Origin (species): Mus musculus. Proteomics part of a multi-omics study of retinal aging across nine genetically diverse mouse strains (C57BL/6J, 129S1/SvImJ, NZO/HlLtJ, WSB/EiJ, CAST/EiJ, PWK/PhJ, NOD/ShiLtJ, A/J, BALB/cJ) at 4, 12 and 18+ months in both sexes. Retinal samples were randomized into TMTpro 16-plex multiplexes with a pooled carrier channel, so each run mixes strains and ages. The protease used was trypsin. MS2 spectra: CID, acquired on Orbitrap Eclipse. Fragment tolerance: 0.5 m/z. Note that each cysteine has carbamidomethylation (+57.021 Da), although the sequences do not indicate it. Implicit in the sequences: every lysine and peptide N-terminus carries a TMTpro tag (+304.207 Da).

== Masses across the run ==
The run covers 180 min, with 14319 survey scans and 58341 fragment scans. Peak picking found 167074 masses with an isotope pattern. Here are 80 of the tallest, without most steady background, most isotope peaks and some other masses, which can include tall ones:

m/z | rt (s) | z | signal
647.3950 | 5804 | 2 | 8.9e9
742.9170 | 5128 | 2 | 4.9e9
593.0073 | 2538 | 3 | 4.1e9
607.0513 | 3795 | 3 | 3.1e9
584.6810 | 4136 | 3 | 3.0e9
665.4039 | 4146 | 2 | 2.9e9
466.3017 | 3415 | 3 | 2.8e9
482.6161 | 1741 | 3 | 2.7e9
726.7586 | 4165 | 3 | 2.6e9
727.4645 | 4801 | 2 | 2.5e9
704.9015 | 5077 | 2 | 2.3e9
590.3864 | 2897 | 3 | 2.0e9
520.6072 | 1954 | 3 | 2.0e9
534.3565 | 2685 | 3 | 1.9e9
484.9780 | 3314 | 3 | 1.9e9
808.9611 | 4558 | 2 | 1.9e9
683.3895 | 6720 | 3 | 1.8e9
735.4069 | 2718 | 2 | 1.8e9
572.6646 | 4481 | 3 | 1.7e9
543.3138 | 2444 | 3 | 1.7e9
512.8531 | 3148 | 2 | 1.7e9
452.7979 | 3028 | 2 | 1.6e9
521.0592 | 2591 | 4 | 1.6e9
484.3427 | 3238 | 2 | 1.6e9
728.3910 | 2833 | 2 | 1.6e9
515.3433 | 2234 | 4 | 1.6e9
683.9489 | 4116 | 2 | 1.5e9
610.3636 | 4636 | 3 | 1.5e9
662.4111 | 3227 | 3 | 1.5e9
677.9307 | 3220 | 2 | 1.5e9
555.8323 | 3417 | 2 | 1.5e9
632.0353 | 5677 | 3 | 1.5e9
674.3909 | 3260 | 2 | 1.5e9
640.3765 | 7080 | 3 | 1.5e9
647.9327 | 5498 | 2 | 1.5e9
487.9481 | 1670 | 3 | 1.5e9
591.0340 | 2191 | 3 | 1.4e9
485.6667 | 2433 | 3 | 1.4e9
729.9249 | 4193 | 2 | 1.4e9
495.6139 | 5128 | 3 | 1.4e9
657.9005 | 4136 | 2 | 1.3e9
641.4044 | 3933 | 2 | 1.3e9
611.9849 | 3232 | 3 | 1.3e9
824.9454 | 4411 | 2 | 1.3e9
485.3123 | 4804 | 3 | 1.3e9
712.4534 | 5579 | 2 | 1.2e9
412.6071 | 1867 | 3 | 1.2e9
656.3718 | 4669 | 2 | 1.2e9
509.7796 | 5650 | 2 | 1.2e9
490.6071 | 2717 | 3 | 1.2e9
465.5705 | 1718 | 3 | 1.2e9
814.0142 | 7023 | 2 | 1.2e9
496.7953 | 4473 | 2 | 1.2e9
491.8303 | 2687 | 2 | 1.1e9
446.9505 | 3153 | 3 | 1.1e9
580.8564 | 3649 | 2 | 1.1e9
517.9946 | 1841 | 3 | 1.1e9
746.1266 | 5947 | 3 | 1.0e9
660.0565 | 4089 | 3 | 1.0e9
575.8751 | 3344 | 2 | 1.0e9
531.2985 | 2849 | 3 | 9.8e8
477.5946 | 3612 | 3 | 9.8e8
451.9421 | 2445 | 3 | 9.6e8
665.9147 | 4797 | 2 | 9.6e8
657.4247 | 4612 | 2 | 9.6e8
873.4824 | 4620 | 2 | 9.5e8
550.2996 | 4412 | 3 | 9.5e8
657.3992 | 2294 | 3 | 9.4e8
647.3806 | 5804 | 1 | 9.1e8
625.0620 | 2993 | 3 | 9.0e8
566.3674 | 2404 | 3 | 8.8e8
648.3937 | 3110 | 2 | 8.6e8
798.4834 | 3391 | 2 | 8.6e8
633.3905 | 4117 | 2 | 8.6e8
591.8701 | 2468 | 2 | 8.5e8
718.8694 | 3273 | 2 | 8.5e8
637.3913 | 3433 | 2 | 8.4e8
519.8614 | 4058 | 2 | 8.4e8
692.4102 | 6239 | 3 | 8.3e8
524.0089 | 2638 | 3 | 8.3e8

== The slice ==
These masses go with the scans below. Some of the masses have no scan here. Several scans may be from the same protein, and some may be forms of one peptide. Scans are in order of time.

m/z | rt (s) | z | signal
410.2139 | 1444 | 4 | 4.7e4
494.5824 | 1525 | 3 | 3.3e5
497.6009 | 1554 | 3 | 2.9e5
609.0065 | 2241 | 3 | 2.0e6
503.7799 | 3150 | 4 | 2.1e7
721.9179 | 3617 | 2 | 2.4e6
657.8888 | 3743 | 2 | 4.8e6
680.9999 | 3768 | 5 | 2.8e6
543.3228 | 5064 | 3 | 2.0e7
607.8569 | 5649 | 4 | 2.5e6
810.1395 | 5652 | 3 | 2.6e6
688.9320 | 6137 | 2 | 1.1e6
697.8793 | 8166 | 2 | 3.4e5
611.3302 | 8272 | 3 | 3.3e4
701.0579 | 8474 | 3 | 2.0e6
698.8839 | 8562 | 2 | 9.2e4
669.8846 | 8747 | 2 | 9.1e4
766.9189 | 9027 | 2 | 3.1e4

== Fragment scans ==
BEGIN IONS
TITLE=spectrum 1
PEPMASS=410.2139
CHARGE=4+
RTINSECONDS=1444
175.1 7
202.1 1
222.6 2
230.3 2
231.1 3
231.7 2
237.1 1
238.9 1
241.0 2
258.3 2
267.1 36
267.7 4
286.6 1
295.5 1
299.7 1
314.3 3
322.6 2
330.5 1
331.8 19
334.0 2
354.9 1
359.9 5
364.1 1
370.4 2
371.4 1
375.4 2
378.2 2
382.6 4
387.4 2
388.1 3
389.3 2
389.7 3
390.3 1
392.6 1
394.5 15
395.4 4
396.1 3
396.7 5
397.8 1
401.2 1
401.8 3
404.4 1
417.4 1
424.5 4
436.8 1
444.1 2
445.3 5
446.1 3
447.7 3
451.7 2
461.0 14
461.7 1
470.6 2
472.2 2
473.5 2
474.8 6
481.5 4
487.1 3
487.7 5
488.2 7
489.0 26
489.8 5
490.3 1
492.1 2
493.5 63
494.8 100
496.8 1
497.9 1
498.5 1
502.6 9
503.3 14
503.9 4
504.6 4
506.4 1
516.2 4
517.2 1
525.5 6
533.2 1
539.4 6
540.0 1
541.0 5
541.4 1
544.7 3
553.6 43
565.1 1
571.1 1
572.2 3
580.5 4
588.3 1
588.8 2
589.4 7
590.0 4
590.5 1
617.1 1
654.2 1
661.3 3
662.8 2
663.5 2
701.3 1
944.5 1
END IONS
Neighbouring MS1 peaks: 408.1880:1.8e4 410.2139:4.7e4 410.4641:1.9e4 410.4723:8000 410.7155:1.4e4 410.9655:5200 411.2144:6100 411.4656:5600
Marked peaks: 175.1 is y(1) +R; 267.1 is y(4)^2 +AMR; 331.8 is y(5)^2 +E; 461.0 is y(7)^2 +EE; 489.0 is b(5)^2; 553.6 is b(6)^2 +E
Leading candidate: RQEEEEAMRR (confidence 0.99)

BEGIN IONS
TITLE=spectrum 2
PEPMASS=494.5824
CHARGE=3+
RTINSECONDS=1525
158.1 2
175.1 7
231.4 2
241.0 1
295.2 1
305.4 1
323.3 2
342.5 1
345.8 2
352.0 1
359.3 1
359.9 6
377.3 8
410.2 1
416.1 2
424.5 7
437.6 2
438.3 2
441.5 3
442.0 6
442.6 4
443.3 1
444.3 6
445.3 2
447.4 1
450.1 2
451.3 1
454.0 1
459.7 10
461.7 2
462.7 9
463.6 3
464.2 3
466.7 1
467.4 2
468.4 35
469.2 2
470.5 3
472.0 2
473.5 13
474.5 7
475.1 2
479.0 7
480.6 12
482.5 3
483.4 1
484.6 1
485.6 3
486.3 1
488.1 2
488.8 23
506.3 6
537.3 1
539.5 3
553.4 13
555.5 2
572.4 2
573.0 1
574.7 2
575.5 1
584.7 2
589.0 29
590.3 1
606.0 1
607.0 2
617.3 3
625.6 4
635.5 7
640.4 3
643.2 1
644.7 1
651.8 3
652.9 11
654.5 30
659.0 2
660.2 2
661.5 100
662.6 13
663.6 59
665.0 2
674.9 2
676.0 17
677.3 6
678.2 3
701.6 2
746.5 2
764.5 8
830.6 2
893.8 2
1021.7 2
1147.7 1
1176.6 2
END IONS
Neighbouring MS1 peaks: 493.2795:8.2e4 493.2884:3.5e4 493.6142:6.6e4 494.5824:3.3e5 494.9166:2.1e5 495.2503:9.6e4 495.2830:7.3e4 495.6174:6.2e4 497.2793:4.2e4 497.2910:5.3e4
Marked peaks: 175.1 is y(1) +R; 377.3 is y(3) +AM; 506.3 is y(4) +E; 635.5 is y(5) +E; 764.5 is y(6) +E; 1021.7 is y(8) +QE; 359.9 is b(3)^2 +RQE; 424.5 is b(4)^2 +E; 553.4 is b(6)^2 +EE; 1176.6 is b(7) +A; 589.0 is b(7)^2; 654.5 is b(8)^2 +M; 617.3 is y(5)-H2O; 572.4 is b(2)-NH3
Leading candidate: RQEEEEAMR (confidence 0.99)

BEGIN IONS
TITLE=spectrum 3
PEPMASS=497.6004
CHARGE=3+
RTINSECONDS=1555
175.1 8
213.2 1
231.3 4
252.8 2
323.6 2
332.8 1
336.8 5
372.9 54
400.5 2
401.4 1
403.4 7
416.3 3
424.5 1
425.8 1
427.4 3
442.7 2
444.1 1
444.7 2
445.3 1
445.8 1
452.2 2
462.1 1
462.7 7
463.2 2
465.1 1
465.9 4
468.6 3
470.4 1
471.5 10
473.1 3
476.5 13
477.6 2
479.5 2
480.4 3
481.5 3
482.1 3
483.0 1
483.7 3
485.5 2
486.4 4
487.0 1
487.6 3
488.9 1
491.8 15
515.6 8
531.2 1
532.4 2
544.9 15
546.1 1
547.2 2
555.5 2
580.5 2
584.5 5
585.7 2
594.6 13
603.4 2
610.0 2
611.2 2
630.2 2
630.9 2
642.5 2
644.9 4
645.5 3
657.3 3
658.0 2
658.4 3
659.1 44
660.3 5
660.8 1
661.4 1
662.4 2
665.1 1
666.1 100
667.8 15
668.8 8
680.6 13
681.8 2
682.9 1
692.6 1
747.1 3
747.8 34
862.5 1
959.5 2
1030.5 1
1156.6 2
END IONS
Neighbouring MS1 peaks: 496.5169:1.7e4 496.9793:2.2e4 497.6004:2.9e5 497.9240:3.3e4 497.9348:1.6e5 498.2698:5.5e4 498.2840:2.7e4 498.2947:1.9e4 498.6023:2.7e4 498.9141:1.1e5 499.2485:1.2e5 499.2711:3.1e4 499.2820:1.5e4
Marked peaks: 175.1 is y(1) +R; 403.4 is y(3) +VE; 603.4 is y(5) +AE; 660.3 is y(6) +G; 747.8 is y(7) +S; 231.3 is b(1)^2 +R; 372.9 is b(4)^2 +APD; 416.3 is b(5)^2 +S; 544.9 is b(8)^2 +GAE; 594.6 is b(9)^2 +V; 659.1 is b(10)^2 +E; 471.5 is b(7)-H2O^2 or y(9)-H2O^2; 491.8 is p-H2O^3
Leading candidate: RAPDSGAEVER (confidence 0.99)

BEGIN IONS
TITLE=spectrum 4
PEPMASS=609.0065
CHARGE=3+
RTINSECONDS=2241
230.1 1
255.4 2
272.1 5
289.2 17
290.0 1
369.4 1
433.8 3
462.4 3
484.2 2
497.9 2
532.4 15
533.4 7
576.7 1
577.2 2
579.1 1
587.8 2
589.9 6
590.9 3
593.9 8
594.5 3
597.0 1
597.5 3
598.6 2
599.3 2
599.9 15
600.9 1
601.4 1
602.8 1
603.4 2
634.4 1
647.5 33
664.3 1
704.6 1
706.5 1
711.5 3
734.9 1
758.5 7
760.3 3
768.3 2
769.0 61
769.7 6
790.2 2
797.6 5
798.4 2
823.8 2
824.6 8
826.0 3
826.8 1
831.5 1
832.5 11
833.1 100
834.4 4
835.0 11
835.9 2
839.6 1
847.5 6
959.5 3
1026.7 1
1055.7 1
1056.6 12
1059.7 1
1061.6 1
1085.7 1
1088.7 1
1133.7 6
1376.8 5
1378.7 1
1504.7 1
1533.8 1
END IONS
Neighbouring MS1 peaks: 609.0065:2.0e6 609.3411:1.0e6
Marked peaks: 289.2 is y(2) +NR; 532.4 is y(4) +QD; 959.5 is y(9); 433.8 is b(2)^2 +KE; 462.4 is b(3)^2 +G; 497.9 is b(4)^2 +A; 589.9 is b(6)^2 +AL; 711.5 is b(8)^2 +DQ; 769.0 is b(9)^2 +D; 826.0 is b(10)^2 +N; 647.5 is b(7)^2 or y(5)
Leading candidate: KEGAALDQDNR (confidence 0.99)

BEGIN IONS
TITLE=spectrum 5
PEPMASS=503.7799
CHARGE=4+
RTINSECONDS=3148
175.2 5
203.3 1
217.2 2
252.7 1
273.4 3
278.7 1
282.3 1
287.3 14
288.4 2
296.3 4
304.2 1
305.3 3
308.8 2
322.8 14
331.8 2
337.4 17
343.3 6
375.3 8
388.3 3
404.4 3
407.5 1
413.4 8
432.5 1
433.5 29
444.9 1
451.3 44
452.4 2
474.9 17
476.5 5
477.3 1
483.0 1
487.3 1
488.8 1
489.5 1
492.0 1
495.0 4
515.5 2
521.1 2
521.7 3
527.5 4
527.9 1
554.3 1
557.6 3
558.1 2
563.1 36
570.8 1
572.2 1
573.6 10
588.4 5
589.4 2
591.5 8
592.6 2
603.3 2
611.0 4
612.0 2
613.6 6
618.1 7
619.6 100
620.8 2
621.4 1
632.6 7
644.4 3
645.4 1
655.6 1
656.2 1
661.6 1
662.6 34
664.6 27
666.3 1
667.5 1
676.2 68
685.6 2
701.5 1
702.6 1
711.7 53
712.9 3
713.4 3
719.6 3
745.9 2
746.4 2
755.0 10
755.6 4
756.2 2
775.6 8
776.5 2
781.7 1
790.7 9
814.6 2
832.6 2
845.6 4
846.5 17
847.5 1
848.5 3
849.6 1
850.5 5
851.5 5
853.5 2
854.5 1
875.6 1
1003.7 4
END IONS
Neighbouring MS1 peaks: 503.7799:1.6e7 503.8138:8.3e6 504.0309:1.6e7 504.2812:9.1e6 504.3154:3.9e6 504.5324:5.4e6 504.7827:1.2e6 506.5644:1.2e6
Marked peaks: 175.2 is y(1) +R; 451.3 is y(3) +FE; 588.4 is y(4) +H; 685.6 is y(5) +P; 853.5 is y(7) +PA; 337.4 is y(8)^3 +R; 563.1 is y(9)^2 +D; 619.6 is y(10)^2 +I; 676.2 is y(11)^2 +L; 711.7 is y(12)^2 +A; 474.9 is y(12)^3; 755.0 is y(13)^2 +S; 790.7 is y(14)^2 +A; 433.5 is b(1) +Q; 591.5 is b(3) +AS; 662.6 is b(4) +A; 775.6 is b(5) +L; 1003.7 is b(7) +ID; 664.6 is b(10)^2 +RPA; 287.3 is y(2)-NH3; 573.6 is b(3)-H2O; 644.4 is b(4)-H2O; 476.5 is a(2); 452.4 is y(3) 13C; 592.6 is b(3) 13C; 645.4 is b(4)-H2O 13C; 776.5 is b(5) 13C; 854.5 is y(7) 13C
Leading candidate: QASALIDRPAPHFER (confidence 0.99)

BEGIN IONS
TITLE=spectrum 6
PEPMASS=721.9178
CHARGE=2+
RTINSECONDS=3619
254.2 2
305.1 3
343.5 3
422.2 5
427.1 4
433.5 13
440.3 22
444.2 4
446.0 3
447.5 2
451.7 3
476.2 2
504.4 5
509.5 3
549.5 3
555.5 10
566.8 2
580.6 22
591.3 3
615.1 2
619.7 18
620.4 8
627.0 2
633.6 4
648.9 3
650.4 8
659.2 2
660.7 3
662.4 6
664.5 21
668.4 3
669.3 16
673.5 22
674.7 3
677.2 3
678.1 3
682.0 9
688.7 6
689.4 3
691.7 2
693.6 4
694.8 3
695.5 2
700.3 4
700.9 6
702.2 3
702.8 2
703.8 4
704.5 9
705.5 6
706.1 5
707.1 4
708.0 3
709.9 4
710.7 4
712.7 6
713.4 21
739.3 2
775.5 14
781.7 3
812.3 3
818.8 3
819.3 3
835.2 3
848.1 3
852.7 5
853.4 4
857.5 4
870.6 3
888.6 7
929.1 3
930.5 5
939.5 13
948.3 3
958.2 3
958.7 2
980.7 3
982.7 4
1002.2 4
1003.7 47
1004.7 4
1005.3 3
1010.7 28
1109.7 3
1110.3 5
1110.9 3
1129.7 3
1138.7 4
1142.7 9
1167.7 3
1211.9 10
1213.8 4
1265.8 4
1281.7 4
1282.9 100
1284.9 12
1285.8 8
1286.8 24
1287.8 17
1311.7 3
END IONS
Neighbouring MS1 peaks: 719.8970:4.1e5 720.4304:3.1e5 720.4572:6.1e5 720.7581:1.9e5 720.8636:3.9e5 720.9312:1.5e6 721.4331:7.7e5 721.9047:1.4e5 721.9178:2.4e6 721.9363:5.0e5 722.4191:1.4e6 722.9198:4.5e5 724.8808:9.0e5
Against scan 5, the neutral mass is about 569.27 Da lighter. Shared peaks include that scan's b(1), b(5), b(7) and b(10)^2.
Marked peaks: 440.3 is y(4); 555.5 is y(5) +D; 668.4 is y(6) +I; 852.7 is y(8) +AL; 939.5 is y(9) +S; 1010.7 is y(10) +A; 433.5 is b(1) +Q; 504.4 is b(2) +A; 775.5 is b(5) +SAL; 888.6 is b(6) +I; 1003.7 is b(7) +D; 580.6 is b(8)^2 +R; 664.5 is b(10)^2 +PA; 650.4 is y(6)-H2O; 870.6 is b(6)-H2O; 1142.7 is b(8)-NH3; 1004.7 is b(7) 13C
Leading candidate: QASALIDRPAP (confidence 0.99)

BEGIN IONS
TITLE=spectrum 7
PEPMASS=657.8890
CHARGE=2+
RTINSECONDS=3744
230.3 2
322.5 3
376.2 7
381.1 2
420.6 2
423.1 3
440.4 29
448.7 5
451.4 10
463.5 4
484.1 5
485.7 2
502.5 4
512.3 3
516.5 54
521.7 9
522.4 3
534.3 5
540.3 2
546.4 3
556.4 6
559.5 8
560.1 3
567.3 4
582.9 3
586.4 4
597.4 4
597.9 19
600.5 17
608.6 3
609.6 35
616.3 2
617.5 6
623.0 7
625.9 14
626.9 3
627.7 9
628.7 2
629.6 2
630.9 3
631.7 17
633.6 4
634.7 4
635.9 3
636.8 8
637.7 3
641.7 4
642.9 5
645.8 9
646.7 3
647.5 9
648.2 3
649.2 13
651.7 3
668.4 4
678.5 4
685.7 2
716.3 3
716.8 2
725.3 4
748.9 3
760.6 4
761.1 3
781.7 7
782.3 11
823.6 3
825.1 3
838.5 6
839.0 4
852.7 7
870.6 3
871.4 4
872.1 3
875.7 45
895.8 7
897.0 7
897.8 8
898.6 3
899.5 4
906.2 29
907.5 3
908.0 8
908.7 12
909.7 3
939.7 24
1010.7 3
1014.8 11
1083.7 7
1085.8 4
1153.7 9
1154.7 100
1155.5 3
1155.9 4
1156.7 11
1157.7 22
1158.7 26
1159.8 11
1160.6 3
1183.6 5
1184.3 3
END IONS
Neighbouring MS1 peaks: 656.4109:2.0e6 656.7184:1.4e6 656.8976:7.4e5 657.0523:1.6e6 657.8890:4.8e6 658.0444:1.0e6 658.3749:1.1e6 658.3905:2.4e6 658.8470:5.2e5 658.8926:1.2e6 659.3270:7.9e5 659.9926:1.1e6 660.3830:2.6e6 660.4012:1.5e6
Compared with scan 6, this peptide measures about 128.06 Da lighter. Recurring here: that scan's y(4), y(6), y(8) and y(9). Moved by the same mass, divided by the ion's charge: scan 6's b(5) to 647.5 (b(4) here), b(6) to 760.6 (b(5) here), b(7) to 875.7 (b(6) here), b(10)^2 to 600.5 (b(9)^2 here).
Marked peaks: 440.4 is y(4); 668.4 is y(6) +ID; 781.7 is y(7) +L; 852.7 is y(8) +A; 939.7 is y(9) +S; 463.5 is b(2) +AS; 534.3 is b(3) +A; 647.5 is b(4) +L; 760.6 is b(5) +I; 875.7 is b(6) +D; 600.5 is b(9)^2 +RPA; 629.6 is b(4)-H2O; 1014.8 is b(7)-NH3; 516.5 is b(3)-H2O or b(7)^2; 649.2 is p-H2O^2
Leading candidate: ASALIDRPAP (confidence 0.99)

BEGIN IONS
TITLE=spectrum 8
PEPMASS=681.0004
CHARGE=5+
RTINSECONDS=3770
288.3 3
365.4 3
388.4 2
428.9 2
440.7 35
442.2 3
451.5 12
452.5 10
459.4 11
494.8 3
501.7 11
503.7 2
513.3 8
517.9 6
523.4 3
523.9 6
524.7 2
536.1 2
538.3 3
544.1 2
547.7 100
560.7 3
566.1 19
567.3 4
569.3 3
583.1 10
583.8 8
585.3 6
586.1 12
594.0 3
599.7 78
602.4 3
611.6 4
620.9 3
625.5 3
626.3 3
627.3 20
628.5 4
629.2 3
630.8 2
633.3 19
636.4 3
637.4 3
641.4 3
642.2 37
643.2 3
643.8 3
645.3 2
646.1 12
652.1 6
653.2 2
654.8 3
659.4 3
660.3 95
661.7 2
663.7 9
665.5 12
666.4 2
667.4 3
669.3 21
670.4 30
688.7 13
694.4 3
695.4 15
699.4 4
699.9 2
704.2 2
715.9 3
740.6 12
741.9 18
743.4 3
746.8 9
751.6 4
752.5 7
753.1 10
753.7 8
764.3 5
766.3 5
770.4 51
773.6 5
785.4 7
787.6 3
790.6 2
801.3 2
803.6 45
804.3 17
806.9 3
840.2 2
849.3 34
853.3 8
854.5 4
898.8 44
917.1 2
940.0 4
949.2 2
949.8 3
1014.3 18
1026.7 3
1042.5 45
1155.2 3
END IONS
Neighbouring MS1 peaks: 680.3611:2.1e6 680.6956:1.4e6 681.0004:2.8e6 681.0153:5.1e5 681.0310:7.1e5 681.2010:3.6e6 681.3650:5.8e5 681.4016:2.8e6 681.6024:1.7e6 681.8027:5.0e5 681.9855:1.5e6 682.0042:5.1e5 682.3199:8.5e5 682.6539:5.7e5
Marked peaks: 451.5 is y(1) +K; 547.7 is y(4)^2 +PIK; 583.1 is y(5)^2 +A; 660.3 is y(7)^2 +PG; 688.7 is y(8)^2 +G; 753.1 is y(9)^2 +E; 803.6 is y(10)^2 +T; 645.3 is b(3) +SPR; 501.7 is b(7)^2; 642.2 is b(10)^2 +PAI; 741.9 is b(12)^2 +AQ; 849.3 is b(14)^2 +SQ; 898.8 is b(15)^2 +V; 1042.5 is b(18)^2 +TEG; 627.3 is b(3)-H2O
Leading candidate: SPRPTSAPAIAQSQVTEGPGAPIKK (confidence 0.99)

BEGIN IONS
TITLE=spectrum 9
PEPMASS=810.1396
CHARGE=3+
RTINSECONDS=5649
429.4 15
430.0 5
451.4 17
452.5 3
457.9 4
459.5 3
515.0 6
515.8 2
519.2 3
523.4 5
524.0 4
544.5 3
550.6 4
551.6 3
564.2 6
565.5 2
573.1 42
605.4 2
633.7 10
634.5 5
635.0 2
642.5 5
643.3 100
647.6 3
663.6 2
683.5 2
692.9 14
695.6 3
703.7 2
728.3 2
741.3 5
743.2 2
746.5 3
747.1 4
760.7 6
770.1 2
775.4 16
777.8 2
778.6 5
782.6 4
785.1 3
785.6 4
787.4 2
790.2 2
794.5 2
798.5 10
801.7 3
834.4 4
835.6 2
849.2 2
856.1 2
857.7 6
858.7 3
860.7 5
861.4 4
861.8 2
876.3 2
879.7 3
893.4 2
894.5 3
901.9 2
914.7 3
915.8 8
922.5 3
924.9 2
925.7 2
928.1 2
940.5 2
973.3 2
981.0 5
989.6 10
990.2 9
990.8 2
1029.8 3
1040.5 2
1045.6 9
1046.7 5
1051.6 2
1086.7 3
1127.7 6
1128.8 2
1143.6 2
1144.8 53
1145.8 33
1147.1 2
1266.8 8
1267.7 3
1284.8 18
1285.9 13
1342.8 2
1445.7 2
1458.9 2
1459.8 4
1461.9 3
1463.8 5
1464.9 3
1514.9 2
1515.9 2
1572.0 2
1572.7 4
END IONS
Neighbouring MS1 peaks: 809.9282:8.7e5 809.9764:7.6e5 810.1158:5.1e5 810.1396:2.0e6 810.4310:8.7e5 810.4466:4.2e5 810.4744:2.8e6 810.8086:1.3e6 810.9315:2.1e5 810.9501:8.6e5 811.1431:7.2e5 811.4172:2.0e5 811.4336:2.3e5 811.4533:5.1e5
Marked peaks: 451.4 is y(1) +K; 550.6 is y(2) +V; 760.7 is y(4) +PL; 857.7 is y(5) +P; 429.4 is y(5)^2; 914.7 is y(6) +G; 457.9 is y(6)^2; 1029.8 is y(7) +D; 1086.7 is y(8) +G; 1284.8 is y(10) +PT; 643.3 is y(10)^2; 785.1 is y(13)^2 +GQV; 860.7 is b(5); 1045.6 is b(7) +GQ; 1144.8 is b(8) +V; 573.1 is b(8)^2; 1342.8 is b(10) +PT; 1514.9 is b(12) +GD; 989.6 is b(17)^2; 1266.8 is y(10)-H2O; 1127.7 is b(8)-NH3; 605.4 is a(3); 633.7 is b(3) or y(10)-H2O^2; 452.5 is y(1) 13C; 858.7 is y(5) 13C; 1046.7 is b(7) 13C; 1128.8 is b(8)-NH3 13C; 1145.8 is b(8) 13C; 1267.7 is y(10)-H2O 13C; 1285.9 is y(10) 13C
Leading candidate: TLNINGQVPTGDGPPLVK (confidence 0.99)

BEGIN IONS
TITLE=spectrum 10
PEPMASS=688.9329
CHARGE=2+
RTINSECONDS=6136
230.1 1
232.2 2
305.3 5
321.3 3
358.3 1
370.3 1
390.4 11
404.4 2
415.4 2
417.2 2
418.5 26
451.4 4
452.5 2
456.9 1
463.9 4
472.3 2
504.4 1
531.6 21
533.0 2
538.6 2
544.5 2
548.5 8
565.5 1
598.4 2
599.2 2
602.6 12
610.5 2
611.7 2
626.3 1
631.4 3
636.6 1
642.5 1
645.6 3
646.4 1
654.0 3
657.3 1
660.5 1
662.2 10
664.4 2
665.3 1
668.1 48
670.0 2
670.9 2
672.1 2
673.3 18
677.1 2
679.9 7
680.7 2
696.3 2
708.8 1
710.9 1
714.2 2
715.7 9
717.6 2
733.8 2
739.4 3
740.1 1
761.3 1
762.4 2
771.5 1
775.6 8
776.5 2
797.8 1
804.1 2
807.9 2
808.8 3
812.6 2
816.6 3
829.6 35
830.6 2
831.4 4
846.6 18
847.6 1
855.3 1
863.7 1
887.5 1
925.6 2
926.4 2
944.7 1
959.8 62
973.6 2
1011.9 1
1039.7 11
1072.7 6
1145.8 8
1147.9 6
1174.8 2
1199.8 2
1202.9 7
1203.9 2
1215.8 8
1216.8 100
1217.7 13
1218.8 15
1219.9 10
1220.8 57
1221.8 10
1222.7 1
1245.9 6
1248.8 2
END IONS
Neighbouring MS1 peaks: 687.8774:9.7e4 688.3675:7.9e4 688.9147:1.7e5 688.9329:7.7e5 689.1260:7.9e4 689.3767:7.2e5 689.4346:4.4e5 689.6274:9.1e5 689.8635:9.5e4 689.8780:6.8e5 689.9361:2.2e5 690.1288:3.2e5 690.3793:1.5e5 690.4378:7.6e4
Marked peaks: 451.4 is y(3) +LYR; 548.5 is y(4) +P; 662.2 is y(5) +N; 775.6 is y(6) +L; 846.6 is y(7) +A; 959.8 is y(8) +I; 418.5 is b(1) +I; 531.6 is b(2) +I; 602.6 is b(3) +A; 715.7 is b(4) +L; 829.6 is b(5) +N; 1039.7 is b(7) +PL; 1202.9 is b(8) +Y; 321.3 is y(2)-NH3; 645.6 is y(5)-NH3; 390.4 is a(1); 646.4 is y(5)-NH3 13C; 776.5 is y(6) 13C; 830.6 is b(5) 13C; 847.6 is y(7) 13C; 1203.9 is b(8) 13C
Leading candidate: IIALNPLYR (confidence 0.99)

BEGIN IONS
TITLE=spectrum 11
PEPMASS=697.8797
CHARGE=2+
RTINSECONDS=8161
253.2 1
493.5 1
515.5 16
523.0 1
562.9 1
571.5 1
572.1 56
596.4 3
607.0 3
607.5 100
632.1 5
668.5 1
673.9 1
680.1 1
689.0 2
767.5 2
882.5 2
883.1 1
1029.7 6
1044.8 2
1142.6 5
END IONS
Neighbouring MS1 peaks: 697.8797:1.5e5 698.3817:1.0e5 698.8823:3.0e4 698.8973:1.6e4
Marked peaks: 253.2 is y(2) +AY; 668.5 is b(3) +VTY; 767.5 is b(4) +V; 882.5 is b(5) +D; 1029.7 is b(6) +F; 515.5 is b(6)^2; 1142.6 is b(7) +L
Leading candidate: VTYVDFLAY (confidence 0.90)

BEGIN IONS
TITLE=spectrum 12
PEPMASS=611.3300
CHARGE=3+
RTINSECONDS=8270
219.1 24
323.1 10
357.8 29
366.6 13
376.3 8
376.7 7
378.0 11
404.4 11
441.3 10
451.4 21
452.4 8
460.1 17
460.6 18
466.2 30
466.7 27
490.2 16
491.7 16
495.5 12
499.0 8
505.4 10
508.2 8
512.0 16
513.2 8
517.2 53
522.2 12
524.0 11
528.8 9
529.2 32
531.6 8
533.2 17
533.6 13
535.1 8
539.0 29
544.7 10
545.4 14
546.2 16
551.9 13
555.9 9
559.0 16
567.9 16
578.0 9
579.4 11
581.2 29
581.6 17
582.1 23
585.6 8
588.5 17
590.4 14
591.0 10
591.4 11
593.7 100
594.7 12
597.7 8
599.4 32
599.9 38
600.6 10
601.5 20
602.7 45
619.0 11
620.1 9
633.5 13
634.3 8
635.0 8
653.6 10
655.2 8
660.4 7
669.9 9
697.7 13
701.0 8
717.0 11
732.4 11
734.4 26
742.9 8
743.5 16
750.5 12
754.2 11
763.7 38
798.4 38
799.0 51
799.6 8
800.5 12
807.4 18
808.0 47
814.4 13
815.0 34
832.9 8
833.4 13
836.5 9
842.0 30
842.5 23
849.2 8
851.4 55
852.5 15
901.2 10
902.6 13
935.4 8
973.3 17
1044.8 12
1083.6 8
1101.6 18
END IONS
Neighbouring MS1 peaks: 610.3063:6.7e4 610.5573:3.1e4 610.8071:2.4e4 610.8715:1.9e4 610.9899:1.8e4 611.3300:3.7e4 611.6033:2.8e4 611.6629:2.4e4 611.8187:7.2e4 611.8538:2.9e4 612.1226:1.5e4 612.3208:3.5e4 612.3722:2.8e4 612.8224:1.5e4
Marked peaks: 219.1 is y(2) +SL; 800.5 is y(7); 404.4 is b(1) +V; 732.4 is b(4) +QSL; 517.2 is b(7)^2 +QAT; 590.4 is b(8)^2 +F; 619.0 is b(9)^2 +G; 742.9 is b(11)^2 +TF; 807.4 is b(12)^2 +E; 851.4 is b(13)^2 +S; 1083.6 is y(10)-NH3; 660.4 is b(10)-H2O^2; 798.4 is b(12)-H2O^2; 376.3 is a(1)
Leading candidate: VQSLQATFGTFESL (confidence 0.90)

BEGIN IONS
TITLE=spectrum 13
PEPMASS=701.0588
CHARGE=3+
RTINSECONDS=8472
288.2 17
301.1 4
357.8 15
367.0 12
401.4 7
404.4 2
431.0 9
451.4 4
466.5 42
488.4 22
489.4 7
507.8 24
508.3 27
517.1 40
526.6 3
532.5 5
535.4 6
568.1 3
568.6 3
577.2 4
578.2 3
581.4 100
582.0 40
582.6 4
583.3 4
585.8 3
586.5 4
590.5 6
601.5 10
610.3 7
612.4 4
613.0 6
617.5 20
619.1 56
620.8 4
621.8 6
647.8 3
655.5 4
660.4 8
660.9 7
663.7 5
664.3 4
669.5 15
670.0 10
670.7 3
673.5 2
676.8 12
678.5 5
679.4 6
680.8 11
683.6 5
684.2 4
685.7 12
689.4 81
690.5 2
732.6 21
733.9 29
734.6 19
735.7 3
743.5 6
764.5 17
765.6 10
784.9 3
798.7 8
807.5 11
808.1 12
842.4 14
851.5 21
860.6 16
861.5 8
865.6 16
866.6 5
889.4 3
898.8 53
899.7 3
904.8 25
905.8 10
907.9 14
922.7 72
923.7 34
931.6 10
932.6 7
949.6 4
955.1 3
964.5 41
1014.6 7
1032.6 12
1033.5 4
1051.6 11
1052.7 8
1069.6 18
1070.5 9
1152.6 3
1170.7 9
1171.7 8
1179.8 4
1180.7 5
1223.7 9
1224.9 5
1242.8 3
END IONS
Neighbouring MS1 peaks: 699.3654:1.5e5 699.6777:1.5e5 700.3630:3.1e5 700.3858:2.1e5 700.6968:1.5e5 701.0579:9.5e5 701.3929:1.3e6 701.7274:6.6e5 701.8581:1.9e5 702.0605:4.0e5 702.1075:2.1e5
Against scan 12, this peptide measures about 269.19 Da heavier. The peaks in common include scan 12's b(1), b(4), b(7)^2, b(9)^2 and b(12)^2. Moved by the same mass: that scan's y(2) to 488.4 (y(4) here), y(7) to 1069.6 (y(9) here).
Marked peaks: 288.2 is y(2) +LR; 401.4 is y(3) +L; 488.4 is y(4) +S; 617.5 is y(5) +E; 764.5 is y(6) +F; 865.6 is y(7) +T; 922.7 is y(8) +G; 1069.6 is y(9) +F; 535.4 is y(9)^2; 1170.7 is y(10) +T; 685.7 is y(12)^2 +QA; 404.4 is b(1) +V; 532.5 is b(2) +Q; 732.6 is b(4) +SL; 860.6 is b(5) +Q; 431.0 is b(5)^2; 931.6 is b(6) +A; 466.5 is b(6)^2; 1032.6 is b(7) +T; 517.1 is b(7)^2; 1179.8 is b(8) +F; 619.1 is b(9)^2 +G; 669.5 is b(10)^2 +T; 807.5 is b(12)^2 +FE; 907.9 is b(14)^2 +SL; 964.5 is b(15)^2 +L; 601.5 is b(3)-H2O; 581.4 is b(8)-H2O^2; 798.7 is b(12)-H2O^2; 898.8 is b(14)-H2O^2; 489.4 is y(4) 13C; 765.6 is y(6) 13C; 861.5 is b(5) 13C; 866.6 is y(7) 13C; 923.7 is y(8) 13C; 932.6 is b(6) 13C; 1033.5 is b(7) 13C; 1070.5 is y(9) 13C; 1171.7 is y(10) 13C
Leading candidate: VQSLQATFGTFESLLR (confidence 0.99)

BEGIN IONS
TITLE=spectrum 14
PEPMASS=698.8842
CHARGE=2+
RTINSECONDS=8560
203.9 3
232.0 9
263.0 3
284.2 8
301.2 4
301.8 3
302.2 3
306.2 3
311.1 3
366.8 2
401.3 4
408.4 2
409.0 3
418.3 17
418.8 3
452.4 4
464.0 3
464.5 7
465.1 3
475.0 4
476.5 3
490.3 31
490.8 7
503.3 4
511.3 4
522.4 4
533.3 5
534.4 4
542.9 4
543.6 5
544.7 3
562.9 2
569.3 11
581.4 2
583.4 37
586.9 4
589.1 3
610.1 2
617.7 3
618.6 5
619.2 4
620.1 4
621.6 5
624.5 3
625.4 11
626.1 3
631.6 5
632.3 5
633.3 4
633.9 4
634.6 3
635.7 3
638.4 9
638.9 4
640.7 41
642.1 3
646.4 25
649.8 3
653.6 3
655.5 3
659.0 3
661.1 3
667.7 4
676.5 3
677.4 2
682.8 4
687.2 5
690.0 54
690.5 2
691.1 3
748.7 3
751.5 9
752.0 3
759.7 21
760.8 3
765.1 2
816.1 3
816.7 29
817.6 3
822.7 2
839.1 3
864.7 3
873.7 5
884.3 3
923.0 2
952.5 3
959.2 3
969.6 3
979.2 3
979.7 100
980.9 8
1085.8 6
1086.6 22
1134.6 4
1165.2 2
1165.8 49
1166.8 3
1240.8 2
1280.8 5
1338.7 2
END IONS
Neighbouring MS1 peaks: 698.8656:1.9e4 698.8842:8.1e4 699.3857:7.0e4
Marked peaks: 418.3 is y(3) +WNV; 581.4 is y(4) +Y; 638.4 is y(5) +G; 751.5 is y(6) +L; 646.4 is b(3) +PMI; 759.7 is b(4) +L; 816.7 is b(5) +G; 979.7 is b(6) +Y; 1165.8 is b(7) +W; 401.3 is y(3)-NH3; 690.0 is p-H2O^2; 760.8 is b(4) 13C; 817.6 is b(5) 13C; 980.9 is b(6) 13C; 1166.8 is b(7) 13C
Leading candidate: PMILGYWNV (confidence 0.99)

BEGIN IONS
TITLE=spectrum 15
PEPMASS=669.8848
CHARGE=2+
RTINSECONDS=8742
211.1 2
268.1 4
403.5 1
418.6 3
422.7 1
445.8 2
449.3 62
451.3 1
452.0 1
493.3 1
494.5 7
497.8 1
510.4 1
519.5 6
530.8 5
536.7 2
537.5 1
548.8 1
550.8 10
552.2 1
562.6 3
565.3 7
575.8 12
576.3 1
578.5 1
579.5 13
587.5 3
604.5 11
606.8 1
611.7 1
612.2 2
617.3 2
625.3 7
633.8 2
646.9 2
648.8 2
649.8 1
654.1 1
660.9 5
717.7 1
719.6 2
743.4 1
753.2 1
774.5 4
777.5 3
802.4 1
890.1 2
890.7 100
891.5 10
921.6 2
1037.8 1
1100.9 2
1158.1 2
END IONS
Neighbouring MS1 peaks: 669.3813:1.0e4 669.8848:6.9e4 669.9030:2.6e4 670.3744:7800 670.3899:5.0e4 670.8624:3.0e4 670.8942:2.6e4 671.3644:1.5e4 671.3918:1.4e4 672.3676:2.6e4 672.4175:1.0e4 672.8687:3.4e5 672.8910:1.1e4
Marked peaks: 449.3 is y(4); 562.6 is y(5) +I; 774.5 is y(7) +PD; 418.6 is b(1) +L; 565.3 is b(2) +F; 777.5 is b(4) +PD; 890.7 is b(5) +I; 1100.9 is b(7) +PI; 660.9 is p-H2O^2
Leading candidate: LFPDIPIGY (confidence 0.99)

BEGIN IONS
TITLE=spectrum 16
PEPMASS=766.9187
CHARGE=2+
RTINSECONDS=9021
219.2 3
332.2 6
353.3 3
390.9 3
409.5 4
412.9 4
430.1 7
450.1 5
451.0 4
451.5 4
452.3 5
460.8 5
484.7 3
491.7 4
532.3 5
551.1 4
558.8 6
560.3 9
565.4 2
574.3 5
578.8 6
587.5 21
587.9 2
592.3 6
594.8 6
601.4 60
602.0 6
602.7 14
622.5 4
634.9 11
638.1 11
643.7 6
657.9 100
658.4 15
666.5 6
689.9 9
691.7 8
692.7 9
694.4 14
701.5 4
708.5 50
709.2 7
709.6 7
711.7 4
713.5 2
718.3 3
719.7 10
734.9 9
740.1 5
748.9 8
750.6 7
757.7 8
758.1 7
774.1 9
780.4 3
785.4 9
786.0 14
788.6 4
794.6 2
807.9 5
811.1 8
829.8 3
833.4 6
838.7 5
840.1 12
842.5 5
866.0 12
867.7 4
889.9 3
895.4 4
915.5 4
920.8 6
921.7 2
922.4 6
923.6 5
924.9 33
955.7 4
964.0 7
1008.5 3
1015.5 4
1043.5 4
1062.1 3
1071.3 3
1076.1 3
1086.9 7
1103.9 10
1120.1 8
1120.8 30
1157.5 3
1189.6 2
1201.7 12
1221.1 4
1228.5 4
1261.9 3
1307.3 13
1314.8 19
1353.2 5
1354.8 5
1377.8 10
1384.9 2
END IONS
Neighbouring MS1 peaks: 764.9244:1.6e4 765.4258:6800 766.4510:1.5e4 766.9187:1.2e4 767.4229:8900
Marked peaks: 219.2 is y(2) +TV; 332.2 is y(3) +I; 895.4 is y(8); 638.1 is b(3) +SVF; 785.4 is b(4) +F; 842.5 is b(5) +G; 1201.7 is b(8) +PDF; 1314.8 is b(9) +I
Leading candidate: SVFFGPDFITV (confidence 0.70)

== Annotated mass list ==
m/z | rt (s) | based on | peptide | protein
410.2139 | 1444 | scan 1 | RQEEEEAMRR | Ythdf3
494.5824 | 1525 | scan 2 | RQEEEEAMR | Ythdf3
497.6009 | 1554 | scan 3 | RAPDSGAEVER | Map1a
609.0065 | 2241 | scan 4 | KEGAALDQDNR | Map1a
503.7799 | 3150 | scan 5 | QASALIDRPAPHFER | Epb41
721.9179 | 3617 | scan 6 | QASALIDRPAP | Epb41 (or a close relative)
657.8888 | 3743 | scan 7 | ASALIDRPAP | Epb41 (or a close relative)
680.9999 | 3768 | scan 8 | SPRPTSAPAIAQSQVTEGPGAPIKK | Epb41
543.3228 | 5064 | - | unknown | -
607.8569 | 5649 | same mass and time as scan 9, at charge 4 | TLNINGQVPTGDGPPLVK | Epb41
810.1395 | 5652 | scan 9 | TLNINGQVPTGDGPPLVK | Epb41
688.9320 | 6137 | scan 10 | IIALNPLYR | Lonp1
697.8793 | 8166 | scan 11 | VTYVDFLAY | Gstm1 (or a close relative)
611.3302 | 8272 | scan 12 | VQSLQATFGTFESL | Ckap4
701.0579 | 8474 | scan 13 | VQSLQATFGTFESLLR | Ckap4
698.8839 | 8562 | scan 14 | PMILGYWNV | Gstm1
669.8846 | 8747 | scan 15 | LFPDIPIGY | Nans
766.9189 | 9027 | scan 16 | SVFFGPDFITV (uncertain) | Nfu1, if the peptide is right

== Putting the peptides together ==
- Scans 1 and 2: 2 peptides of YTH domain-containing family protein 3 (Ythdf3, Q8BYK6). These scans cover residues 569-578 of its 585 residues.
- Scans 3 and 4: 2 peptides of Microtubule-associated protein 1A (Map1a, Q9QYR6). These scans cover residues 607-617 and 1532-1542 of its 2776 residues.
- Scans 5, 6, 7, 8 and 9: 5 peptides of Protein 4.1 (Epb41, P48193). These scans cover residues 520-534, 556-580 and 710-727 of its 858 residues. 2 of the peptides could also come from a close relative.
- Scans 11 and 14: 2 peptides of Glutathione S-transferase Mu 1 (Gstm1, P10649). These scans cover residues 2-10 and 153-161 of its 218 residues. 1 of the peptides could also come from a close relative.
- Scans 12 and 13: 2 peptides of Cytoskeleton-associated protein 4 (Ckap4, Q8BMK4). These scans cover residues 141-156 of its 575 residues.